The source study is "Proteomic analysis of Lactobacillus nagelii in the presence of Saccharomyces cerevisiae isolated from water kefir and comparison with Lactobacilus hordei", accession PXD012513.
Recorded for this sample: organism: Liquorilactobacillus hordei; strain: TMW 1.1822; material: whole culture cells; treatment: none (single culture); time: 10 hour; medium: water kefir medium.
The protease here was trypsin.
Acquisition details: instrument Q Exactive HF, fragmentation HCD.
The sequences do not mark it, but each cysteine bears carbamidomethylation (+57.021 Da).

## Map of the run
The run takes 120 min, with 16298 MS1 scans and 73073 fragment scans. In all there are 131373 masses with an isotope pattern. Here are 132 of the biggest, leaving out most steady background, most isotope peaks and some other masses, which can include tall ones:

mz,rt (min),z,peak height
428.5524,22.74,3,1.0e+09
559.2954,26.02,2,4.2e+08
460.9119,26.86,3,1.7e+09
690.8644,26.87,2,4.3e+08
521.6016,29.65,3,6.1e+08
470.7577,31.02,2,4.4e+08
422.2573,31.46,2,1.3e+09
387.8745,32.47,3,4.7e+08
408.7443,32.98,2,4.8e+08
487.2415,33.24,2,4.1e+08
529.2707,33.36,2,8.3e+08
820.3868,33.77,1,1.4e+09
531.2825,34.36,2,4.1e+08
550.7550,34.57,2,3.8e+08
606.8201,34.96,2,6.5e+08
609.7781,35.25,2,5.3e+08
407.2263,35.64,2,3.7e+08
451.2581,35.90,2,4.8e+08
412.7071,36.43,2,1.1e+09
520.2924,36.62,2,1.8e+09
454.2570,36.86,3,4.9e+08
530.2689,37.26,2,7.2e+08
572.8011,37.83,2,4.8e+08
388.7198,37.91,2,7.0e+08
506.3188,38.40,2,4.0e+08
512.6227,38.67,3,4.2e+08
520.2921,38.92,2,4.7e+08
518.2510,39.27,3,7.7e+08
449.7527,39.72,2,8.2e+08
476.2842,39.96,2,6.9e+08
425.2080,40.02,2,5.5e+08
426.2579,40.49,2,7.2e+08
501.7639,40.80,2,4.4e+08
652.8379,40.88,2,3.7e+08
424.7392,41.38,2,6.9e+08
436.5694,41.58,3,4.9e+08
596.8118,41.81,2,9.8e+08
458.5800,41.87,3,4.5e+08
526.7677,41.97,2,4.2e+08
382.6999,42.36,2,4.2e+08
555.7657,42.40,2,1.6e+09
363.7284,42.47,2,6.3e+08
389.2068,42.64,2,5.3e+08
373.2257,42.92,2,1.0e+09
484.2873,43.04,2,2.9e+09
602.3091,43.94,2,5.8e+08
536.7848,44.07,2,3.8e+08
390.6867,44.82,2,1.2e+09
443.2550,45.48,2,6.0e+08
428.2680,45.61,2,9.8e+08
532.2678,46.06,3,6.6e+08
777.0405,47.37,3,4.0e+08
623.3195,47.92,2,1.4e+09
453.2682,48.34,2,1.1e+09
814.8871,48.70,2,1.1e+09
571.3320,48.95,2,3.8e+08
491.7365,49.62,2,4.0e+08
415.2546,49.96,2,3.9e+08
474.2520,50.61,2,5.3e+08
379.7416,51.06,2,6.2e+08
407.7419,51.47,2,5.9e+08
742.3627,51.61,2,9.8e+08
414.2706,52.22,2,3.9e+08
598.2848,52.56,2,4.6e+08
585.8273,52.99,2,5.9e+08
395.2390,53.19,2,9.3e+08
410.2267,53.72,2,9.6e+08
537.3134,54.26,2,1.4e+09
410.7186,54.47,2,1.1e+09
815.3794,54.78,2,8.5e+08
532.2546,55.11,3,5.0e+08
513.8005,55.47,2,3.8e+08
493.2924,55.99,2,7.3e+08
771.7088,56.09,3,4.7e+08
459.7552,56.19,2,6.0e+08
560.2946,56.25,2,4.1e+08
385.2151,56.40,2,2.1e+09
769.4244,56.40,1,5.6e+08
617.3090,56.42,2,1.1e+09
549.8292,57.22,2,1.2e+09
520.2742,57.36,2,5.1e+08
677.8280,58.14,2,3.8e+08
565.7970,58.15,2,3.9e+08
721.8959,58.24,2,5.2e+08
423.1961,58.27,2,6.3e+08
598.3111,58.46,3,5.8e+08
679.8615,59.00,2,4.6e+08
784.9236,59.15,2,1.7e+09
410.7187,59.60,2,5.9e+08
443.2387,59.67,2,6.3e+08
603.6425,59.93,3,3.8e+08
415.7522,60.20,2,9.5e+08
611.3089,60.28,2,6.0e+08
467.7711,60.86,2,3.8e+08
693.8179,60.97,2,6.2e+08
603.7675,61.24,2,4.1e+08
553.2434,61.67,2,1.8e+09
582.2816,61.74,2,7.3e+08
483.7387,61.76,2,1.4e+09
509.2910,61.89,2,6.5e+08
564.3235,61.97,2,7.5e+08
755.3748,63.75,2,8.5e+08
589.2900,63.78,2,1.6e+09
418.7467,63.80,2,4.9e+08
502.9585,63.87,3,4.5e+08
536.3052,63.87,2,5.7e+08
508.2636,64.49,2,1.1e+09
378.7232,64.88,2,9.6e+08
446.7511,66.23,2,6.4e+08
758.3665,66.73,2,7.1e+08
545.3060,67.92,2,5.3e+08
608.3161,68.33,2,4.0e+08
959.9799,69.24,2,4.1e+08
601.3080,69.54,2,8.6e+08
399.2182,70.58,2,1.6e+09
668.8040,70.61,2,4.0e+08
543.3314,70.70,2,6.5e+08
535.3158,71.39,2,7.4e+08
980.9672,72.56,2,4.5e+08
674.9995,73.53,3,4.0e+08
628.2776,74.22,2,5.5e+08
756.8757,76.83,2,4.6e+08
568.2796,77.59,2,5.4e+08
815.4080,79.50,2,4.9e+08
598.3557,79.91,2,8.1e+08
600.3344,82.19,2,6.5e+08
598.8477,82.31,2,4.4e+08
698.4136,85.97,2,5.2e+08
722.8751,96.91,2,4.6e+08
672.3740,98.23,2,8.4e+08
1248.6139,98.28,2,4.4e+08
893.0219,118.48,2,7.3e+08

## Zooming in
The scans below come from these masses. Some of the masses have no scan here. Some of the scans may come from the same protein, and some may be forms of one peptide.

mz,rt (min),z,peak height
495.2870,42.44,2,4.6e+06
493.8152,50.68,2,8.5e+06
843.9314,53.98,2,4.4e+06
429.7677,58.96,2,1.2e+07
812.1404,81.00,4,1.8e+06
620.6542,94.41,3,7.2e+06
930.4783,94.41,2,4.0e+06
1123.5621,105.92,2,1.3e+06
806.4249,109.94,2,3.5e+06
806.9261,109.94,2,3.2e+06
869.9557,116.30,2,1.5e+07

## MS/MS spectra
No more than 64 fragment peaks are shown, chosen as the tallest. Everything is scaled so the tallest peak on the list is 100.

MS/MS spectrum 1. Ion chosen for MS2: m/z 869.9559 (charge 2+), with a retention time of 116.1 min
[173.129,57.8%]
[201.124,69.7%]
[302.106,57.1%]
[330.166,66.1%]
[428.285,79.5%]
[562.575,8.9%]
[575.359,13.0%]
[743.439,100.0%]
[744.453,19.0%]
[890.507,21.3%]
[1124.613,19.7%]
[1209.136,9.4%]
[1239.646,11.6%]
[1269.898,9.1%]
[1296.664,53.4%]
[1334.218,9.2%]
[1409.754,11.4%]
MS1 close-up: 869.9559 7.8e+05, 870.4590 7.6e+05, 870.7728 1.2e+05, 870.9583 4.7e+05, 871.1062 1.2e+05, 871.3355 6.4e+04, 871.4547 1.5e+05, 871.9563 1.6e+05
Possible identities: {"SLELGDYAFPAFPLAK": 0.99}
Source protein: Arginine--tRNA ligase (argS, A0A3S6QN44, Liquorilactobacillus hordei)
Marked peaks: 173.129 [a2], 201.124 [b2], 330.166 [b3], 428.285 [y4], 575.359 [y5], 743.439 [y7], 890.507 [y8], 1124.613 [y10], 1239.646 [y11], 1296.664 [y12], 1409.754 [y13]

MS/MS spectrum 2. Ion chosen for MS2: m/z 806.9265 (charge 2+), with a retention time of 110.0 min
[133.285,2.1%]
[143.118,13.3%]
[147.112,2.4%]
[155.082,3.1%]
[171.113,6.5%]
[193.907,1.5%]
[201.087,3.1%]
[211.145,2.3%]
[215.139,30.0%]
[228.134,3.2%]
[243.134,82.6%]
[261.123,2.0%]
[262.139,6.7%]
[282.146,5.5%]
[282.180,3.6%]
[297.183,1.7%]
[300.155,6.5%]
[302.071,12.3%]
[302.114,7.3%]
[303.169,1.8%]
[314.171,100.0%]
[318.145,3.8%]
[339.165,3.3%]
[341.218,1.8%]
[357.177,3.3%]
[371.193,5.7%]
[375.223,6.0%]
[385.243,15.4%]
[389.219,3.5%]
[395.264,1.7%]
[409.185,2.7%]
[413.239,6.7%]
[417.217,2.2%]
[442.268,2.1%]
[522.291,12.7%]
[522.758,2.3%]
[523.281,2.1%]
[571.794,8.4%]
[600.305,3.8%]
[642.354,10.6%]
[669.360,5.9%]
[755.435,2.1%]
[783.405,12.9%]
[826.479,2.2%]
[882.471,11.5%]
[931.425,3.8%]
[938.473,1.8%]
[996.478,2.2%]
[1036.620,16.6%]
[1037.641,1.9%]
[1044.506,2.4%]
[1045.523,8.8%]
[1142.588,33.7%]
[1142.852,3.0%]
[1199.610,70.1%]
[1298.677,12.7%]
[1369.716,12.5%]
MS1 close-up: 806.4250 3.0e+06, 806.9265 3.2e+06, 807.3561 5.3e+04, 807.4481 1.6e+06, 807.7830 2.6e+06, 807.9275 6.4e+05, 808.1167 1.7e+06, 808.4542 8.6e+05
Possible identities: {"IEAVGPYVNFFLDK as its M+1 isotope": 0.99}
Source protein: Arginine--tRNA ligase (argS, A0A3S6QN44, Liquorilactobacillus hordei)
Marked peaks: 143.118 [int AV-CO], 147.112 [y1], 155.082 [int GP], 171.113 [int AV], 201.087 [int EA], 215.139 [a2], 228.134 [int AVG], 243.134 [b2], 261.123 [int PY], 262.139 [y2], 282.146 [int EAV-H2O], 300.155 [int EAV], 314.171 [b3], 318.145 [int GPY], 357.177 [int EAVG], 375.223 [y3], 385.243 [a4], 409.185 [int NFF], 413.239 [b4], 522.291 [y4], 571.794 [y9²⁺], 600.305 [y10²⁺], 669.360 [y5], 783.405 [y6], 882.471 [y7], 1142.588 [y9], 1199.610 [y10], 1298.677 [y11], 1369.716 [y12]

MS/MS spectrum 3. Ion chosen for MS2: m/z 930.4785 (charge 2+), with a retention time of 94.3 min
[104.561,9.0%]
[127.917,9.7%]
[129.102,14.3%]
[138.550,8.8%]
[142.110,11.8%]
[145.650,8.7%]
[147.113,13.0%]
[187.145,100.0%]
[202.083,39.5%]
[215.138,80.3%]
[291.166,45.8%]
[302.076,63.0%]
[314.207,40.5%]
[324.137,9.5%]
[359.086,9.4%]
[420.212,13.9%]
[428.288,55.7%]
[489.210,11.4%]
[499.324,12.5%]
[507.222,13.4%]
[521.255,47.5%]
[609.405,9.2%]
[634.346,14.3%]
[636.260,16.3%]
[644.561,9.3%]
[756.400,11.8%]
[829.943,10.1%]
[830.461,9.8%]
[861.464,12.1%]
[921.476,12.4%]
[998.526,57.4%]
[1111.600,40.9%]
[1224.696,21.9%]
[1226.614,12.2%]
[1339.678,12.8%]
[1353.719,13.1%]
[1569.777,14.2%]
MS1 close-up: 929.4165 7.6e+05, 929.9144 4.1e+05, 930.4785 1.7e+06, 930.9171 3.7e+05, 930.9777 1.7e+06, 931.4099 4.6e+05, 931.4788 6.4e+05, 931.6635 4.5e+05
Possible identities: {"SNFSAEILHQVITEGSK": 0.99}
Source protein: Arginine--tRNA ligase (argS, A0A3S6QN44, Liquorilactobacillus hordei)
Marked peaks: 129.102 [y1-H2O], 147.113 [y1], 187.145 [int IT-CO], 202.083 [b2], 215.138 [int IT], 291.166 [y3], 314.207 [int VIT], 420.212 [y4], 489.210 [b5-H2O], 507.222 [b5], 521.255 [y5], 634.346 [y6], 636.260 [b6], 756.400 [y14²⁺], 829.943 [y15²⁺], 861.464 [y8], 921.476 [prec-H2O²⁺], 998.526 [y9], 1111.600 [y10], 1224.696 [y11], 1226.614 [b11], 1339.678 [b12], 1353.719 [y12], 1569.777 [b14]

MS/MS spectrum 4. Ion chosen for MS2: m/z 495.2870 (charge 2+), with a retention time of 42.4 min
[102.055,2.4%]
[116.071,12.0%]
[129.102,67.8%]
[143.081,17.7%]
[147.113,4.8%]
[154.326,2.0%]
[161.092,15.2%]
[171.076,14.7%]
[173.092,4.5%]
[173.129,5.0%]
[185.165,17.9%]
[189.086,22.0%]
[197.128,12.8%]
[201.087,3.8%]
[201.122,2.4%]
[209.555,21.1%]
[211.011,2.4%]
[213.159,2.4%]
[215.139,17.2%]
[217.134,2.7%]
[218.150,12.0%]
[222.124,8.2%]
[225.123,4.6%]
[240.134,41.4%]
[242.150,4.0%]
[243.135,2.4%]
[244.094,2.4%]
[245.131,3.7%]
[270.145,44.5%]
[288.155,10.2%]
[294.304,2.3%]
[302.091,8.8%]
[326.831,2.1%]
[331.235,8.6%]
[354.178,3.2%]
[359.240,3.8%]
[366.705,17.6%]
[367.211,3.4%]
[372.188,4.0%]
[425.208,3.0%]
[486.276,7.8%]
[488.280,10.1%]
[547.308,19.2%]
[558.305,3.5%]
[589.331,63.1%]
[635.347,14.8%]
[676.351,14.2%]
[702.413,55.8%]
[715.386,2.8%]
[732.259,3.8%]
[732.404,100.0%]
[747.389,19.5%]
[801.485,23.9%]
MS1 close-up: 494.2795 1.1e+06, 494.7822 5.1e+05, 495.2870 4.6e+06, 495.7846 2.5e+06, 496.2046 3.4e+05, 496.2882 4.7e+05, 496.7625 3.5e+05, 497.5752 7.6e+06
Possible identities: {"STVIGNSIAK": 0.99}
Source protein: Arginine--tRNA ligase (argS, A0A3S6QN44, Liquorilactobacillus hordei)
Marked peaks: 129.102 [y1-H2O], 147.113 [y1], 161.092 [a2], 171.076 [b2-H2O], 189.086 [b2], 201.122 [y2-NH3], 218.150 [y2], 270.145 [b3-H2O], 288.155 [b3], 331.235 [y3], 372.188 [int IGNS], 486.276 [prec-H2O²⁺], 589.331 [y6], 702.413 [y7], 801.485 [y8]
Apparently also in the isolation window: EKPFEIAR (2+, m/z 495.27): 359.240 [y3], 488.280 [y4], 635.347 [y5], 732.404 [y6]

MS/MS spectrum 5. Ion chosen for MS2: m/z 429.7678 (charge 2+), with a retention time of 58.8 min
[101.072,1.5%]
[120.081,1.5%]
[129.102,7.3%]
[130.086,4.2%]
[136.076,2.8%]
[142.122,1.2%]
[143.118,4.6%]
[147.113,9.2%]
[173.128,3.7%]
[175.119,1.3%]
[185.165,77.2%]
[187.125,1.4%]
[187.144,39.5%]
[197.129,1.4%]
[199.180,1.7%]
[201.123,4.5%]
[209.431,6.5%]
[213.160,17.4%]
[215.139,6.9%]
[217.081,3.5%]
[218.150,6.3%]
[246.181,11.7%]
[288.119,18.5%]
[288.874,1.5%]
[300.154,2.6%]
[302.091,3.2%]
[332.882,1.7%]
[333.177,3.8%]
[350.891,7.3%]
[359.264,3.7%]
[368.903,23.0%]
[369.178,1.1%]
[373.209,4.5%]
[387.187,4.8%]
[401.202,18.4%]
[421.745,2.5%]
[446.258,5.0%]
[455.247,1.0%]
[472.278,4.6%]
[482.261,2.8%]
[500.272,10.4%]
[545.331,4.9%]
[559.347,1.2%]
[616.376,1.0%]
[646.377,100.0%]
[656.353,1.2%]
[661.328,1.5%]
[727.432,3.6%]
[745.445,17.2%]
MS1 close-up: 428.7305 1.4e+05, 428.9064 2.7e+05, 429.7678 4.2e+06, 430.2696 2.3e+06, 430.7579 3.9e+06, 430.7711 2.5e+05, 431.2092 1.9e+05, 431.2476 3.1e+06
Possible identities: {"LVTDALVK": 0.99}
Source protein: Arginine--tRNA ligase (argS, A0A3S6QN44, Liquorilactobacillus hordei)
Marked peaks: 129.102 [y1-H2O], 130.086 [y1-NH3], 147.113 [y1], 173.128 [int VT-CO], 185.165 [a2], 201.123 [int VT], 213.160 [b2], 217.081 [int TD], 246.181 [y2], 288.119 [int TDA], 300.154 [int DAL], 359.264 [y3], 387.187 [int VTDA], 401.202 [int TDAL], 472.278 [a5], 482.261 [b5-H2O], 500.272 [b5], 545.331 [y5], 646.377 [y6], 727.432 [y7-H2O], 745.445 [y7]

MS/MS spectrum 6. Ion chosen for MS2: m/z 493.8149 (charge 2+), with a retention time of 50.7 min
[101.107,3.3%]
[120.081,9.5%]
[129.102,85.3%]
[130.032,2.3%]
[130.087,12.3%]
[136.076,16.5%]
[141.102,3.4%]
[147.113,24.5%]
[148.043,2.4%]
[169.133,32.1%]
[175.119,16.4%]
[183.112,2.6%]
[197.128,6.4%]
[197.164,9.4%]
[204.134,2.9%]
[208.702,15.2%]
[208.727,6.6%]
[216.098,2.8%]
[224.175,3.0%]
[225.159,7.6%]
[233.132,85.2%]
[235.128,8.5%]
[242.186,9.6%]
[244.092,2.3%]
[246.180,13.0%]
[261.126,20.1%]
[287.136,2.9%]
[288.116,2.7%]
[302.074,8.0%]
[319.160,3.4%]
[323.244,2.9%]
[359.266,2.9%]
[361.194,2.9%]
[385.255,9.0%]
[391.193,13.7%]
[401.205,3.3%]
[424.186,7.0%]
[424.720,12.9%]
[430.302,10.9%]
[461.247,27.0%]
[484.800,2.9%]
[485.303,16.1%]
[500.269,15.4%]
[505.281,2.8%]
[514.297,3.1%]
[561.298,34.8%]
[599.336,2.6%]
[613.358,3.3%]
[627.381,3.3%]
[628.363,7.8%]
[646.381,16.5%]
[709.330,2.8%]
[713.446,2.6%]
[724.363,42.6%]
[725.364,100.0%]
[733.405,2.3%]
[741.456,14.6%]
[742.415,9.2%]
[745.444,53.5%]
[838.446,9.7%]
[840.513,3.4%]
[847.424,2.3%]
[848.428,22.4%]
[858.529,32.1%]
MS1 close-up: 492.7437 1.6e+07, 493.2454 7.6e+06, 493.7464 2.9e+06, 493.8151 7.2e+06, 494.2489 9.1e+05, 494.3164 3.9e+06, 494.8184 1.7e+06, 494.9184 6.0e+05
Relative to scan 5, the neutral mass is about 128.09 Da heavier. Recurring here: that scan's y1, y2, y3, y6 and y7. Shifted by that mass: that scan's b5 to 628.363 (b6 here).
Possible identities: {"KLVTDALVK": 0.99}
Source protein: Arginine--tRNA ligase (argS, A0A3S6QN44, Liquorilactobacillus hordei)
Marked peaks: 101.107 [a1], 129.102 [y1-H2O], 130.087 [y1-NH3], 147.113 [y1], 224.175 [b2-H2O], 225.159 [b2-NH3], 242.186 [b2], 246.180 [y2], 323.244 [b3-H2O], 359.266 [y3], 401.205 [int TDAL], 430.302 [y4], 485.303 [prec-NH3²⁺], 628.363 [b6], 646.381 [y6], 741.456 [b7], 745.444 [y7], 840.513 [b8], 858.529 [y8]

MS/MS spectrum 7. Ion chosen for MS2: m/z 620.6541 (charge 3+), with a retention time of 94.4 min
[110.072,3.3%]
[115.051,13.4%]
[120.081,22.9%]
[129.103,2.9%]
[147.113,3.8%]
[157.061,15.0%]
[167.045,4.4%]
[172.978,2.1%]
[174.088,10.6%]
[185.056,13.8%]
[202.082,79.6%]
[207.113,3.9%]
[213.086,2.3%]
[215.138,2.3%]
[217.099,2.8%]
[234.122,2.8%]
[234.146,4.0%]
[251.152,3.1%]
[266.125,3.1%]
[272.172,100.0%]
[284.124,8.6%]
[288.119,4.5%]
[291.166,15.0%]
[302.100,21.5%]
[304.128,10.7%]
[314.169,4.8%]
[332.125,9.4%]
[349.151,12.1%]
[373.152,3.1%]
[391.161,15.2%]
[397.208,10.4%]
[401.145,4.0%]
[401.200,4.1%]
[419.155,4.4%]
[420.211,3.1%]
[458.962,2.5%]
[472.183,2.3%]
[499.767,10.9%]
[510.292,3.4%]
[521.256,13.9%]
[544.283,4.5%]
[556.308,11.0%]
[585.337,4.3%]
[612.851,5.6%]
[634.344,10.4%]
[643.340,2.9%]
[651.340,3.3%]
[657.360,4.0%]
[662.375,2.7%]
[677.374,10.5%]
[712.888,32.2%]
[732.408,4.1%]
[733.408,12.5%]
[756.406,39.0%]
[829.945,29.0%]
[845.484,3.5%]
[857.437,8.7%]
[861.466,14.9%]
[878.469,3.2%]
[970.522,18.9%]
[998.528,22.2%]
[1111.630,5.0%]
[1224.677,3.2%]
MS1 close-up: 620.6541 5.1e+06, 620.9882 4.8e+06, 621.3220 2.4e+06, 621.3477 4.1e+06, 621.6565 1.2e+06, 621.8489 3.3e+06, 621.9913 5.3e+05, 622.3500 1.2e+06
The same neutral mass as scan 3, at another charge and at about the same time. Shared peaks include scan 3's y3, y4, y5, y6, y8, y9, y14²⁺ and y15²⁺.
Possible identities: {"SNFSAEILHQVITEGSK": 0.99}
Source protein: Arginine--tRNA ligase (argS, A0A3S6QN44, Liquorilactobacillus hordei)
Marked peaks: 110.072 [immonium H], 120.081 [immonium F], 129.103 [y1-H2O], 147.113 [y1], 174.088 [a2], 185.056 [b2-NH3], 202.082 [b2], 215.138 [int IT], 234.146 [y2], 251.152 [int LH], 266.125 [int HQ], 288.119 [int SAE], 291.166 [y3], 314.169 [int AEI], 332.125 [b3-NH3], 349.151 [b3], 401.200 [int SAEI], 419.155 [b4-NH3], 420.211 [y4], 499.767 [y9²⁺], 521.256 [y5], 556.308 [y10²⁺], 612.851 [y11²⁺], 634.344 [y6], 677.374 [y12²⁺], 712.888 [y13²⁺], 733.408 [y7], 756.406 [y14²⁺], 829.945 [y15²⁺], 861.466 [y8], 998.528 [y9]
Apparently also in the isolation window: IPDALFVVDPR (2+, m/z 621.35): 272.172 [y2], 397.208 [b4], 510.292 [b5], 585.337 [y5], 657.360 [b6], 732.408 [y6], 845.484 [y7], 970.522 [b9]

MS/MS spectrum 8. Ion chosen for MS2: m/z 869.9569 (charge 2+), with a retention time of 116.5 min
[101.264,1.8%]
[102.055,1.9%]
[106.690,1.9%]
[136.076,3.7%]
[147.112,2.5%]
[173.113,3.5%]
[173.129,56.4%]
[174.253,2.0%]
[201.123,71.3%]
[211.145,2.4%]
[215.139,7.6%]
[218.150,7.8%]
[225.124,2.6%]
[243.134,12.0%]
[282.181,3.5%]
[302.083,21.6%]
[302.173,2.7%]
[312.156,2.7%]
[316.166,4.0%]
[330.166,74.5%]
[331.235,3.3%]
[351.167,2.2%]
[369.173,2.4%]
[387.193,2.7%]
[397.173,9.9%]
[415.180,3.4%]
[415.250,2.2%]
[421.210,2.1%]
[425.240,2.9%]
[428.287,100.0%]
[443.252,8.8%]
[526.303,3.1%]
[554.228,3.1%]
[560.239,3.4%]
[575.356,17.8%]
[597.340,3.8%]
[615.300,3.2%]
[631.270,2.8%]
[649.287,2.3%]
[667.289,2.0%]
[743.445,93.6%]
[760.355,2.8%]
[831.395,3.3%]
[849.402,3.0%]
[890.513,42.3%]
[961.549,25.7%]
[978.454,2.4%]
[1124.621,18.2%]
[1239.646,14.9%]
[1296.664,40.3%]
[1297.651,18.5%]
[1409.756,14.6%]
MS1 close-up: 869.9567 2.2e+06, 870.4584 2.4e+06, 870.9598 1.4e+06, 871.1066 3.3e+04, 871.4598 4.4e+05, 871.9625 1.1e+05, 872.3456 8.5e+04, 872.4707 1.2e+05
The same precursor as scan 1 and at about the same time. The peaks in common include that scan's y4, y5, y7, y8, y10, y11, y12 and y13.
Possible identities: {"SLELGDYAFPAFPLAK": 0.99}
Source protein: Arginine--tRNA ligase (argS, A0A3S6QN44, Liquorilactobacillus hordei)
Marked peaks: 102.055 [immonium E], 136.076 [immonium Y], 147.112 [y1], 173.129 [a2], 201.123 [b2], 211.145 [int PL], 215.139 [int LE-CO], 218.150 [y2], 225.124 [int LE-H2O], 243.134 [int LE], 282.181 [int PLA], 302.173 [a3], 312.156 [b3-H2O], 316.166 [int AFP], 330.166 [b3], 331.235 [y3], 415.180 [int ELGD], 425.240 [b4-H2O], 428.287 [y4], 443.252 [b4], 526.303 [int PAFPL], 575.356 [y5], 597.340 [int PAFPLA], 615.300 [b6], 743.445 [y7], 760.355 [b7-H2O], 831.395 [b8-H2O], 849.402 [b8], 890.513 [y8], 961.549 [y9], 978.454 [b9-H2O], 1124.621 [y10], 1239.646 [y11], 1296.664 [y12], 1409.756 [y13]

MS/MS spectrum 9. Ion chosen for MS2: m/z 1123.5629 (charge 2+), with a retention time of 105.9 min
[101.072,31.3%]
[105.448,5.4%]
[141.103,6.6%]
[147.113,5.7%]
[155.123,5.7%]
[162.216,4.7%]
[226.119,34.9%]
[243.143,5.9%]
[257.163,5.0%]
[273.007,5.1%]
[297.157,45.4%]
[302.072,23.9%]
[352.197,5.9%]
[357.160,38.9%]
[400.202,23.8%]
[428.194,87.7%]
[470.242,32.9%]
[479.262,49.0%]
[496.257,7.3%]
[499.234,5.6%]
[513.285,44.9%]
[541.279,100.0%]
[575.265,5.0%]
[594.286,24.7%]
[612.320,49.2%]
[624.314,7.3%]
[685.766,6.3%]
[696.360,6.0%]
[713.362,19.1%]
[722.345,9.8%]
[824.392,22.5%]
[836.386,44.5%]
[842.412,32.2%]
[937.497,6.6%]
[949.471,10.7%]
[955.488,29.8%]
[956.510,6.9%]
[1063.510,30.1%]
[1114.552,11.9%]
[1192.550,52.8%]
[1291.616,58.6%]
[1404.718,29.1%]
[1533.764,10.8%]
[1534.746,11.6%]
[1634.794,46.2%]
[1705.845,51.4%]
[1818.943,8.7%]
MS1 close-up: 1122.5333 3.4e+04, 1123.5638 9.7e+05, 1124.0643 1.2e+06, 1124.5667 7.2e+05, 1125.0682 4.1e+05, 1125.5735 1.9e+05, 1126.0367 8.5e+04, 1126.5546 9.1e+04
Possible identities: {"APQMIATEIVENINQDGFQK": 0.99}
Source protein: Arginine--tRNA ligase (argS, A0A3S6QN44, Liquorilactobacillus hordei)
Marked peaks: 101.072 [immonium Q], 141.103 [a2], 147.113 [y1], 226.119 [int PQ], 297.157 [b3], 357.160 [int PQM], 400.202 [a4], 428.194 [b4], 470.242 [int PQMI], 479.262 [y4], 513.285 [a5], 541.279 [b5], 594.286 [y5], 612.320 [b6], 713.362 [b7], 722.345 [y6], 824.392 [b8-H2O], 836.386 [y7], 842.412 [b8], 937.497 [b9-H2O], 949.471 [y8], 955.488 [b9], 1063.510 [y9], 1114.552 [prec-H2O²⁺], 1192.550 [y10], 1291.616 [y11], 1404.718 [y12], 1533.764 [y13], 1634.794 [y14], 1705.845 [y15], 1818.943 [y16]

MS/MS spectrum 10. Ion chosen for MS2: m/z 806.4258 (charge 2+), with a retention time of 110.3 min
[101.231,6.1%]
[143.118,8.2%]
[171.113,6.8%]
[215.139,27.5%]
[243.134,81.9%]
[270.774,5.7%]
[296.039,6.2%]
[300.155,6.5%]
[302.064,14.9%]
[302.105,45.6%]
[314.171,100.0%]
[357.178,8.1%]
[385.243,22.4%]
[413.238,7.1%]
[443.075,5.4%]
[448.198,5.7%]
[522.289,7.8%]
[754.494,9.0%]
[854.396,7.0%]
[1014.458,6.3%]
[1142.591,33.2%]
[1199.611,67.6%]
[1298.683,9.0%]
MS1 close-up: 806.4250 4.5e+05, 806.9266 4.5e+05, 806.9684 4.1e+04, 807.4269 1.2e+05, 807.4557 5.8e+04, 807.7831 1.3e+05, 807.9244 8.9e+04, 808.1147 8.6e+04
Possible identities: {"IEAVGPYVNFFLDK": 0.90}
Source protein: Arginine--tRNA ligase (argS, A0A3S6QN44, Liquorilactobacillus hordei)
Marked peaks: 143.118 [int AV-CO], 171.113 [int AV], 215.139 [a2], 243.134 [b2], 300.155 [int EAV], 314.171 [b3], 357.178 [int EAVG], 385.243 [a4], 413.238 [b4], 522.289 [y4], 1142.591 [y9], 1199.611 [y10], 1298.683 [y11]

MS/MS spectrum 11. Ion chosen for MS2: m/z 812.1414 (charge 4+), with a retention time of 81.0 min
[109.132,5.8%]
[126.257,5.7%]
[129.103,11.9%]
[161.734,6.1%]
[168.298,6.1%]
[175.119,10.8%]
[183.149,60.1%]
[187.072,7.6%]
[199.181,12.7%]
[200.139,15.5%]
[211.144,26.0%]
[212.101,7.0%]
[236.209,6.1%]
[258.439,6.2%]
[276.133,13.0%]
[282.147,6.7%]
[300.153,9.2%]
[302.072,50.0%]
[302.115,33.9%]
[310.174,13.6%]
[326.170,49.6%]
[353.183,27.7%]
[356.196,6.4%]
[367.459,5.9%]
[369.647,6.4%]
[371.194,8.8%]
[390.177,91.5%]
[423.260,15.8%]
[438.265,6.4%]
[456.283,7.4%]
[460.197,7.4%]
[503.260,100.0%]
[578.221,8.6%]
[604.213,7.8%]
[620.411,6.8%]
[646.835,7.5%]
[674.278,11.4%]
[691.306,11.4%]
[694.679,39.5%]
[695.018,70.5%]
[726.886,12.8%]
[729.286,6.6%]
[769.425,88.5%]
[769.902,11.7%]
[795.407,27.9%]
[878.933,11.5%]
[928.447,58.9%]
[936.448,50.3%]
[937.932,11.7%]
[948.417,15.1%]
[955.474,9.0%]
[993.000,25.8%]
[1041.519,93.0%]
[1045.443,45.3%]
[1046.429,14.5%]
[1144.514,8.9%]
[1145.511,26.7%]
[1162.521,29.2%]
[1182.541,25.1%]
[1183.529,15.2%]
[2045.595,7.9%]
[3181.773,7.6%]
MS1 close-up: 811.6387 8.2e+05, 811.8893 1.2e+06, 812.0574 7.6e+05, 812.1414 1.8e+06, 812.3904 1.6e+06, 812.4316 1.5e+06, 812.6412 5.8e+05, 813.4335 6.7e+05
Possible identities: {"YGDQNIGNGGSVPIDMSSPNIAKPMSMGHLR as its M+2 isotope": 0.90}
Source protein: Arginine--tRNA ligase (argS, A0A3S6QN44, Liquorilactobacillus hordei)
Marked peaks: 175.119 [y1], 326.170 [int PID], 356.196 [int QNI], 578.221 [b5], 674.278 [b6-NH3], 691.306 [b6], 694.679 [y19³⁺], 695.018 [y19³⁺ isotope], 769.902 [y14²⁺], 878.933 [y16²⁺], 928.447 [y8], 936.448 [y17²⁺], 993.000 [y18²⁺], 1041.519 [y19²⁺], 1045.443 [b11-H2O], 1046.429 [b11-NH3], 1144.514 [b12-H2O], 1145.511 [b12-H2O isotope], 1162.521 [b12]

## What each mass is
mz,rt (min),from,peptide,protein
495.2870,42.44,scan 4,STVIGNSIAK,argS
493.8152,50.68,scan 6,KLVTDALVK,argS
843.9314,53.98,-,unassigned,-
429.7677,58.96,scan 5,LVTDALVK,argS
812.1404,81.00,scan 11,YGDQNIGNGGSVPIDMSSPNIAKPMSMGHLR as its M+2 isotope,argS
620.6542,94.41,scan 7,SNFSAEILHQVITEGSK,argS
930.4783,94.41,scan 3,SNFSAEILHQVITEGSK,argS
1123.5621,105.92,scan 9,APQMIATEIVENINQDGFQK,argS
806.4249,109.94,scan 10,IEAVGPYVNFFLDK,argS
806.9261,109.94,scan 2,IEAVGPYVNFFLDK as its M+1 isotope,argS
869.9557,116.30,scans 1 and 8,SLELGDYAFPAFPLAK,argS

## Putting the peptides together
- Scans 1, 2, 3, 4, 5, 6, 7, 8, 9, 10 and 11: 8 peptides of Arginine--tRNA ligase (argS, A0A3S6QN44, Liquorilactobacillus hordei). These scans cover residues 5-13, 33-48 and 53-144 of its 564 residues.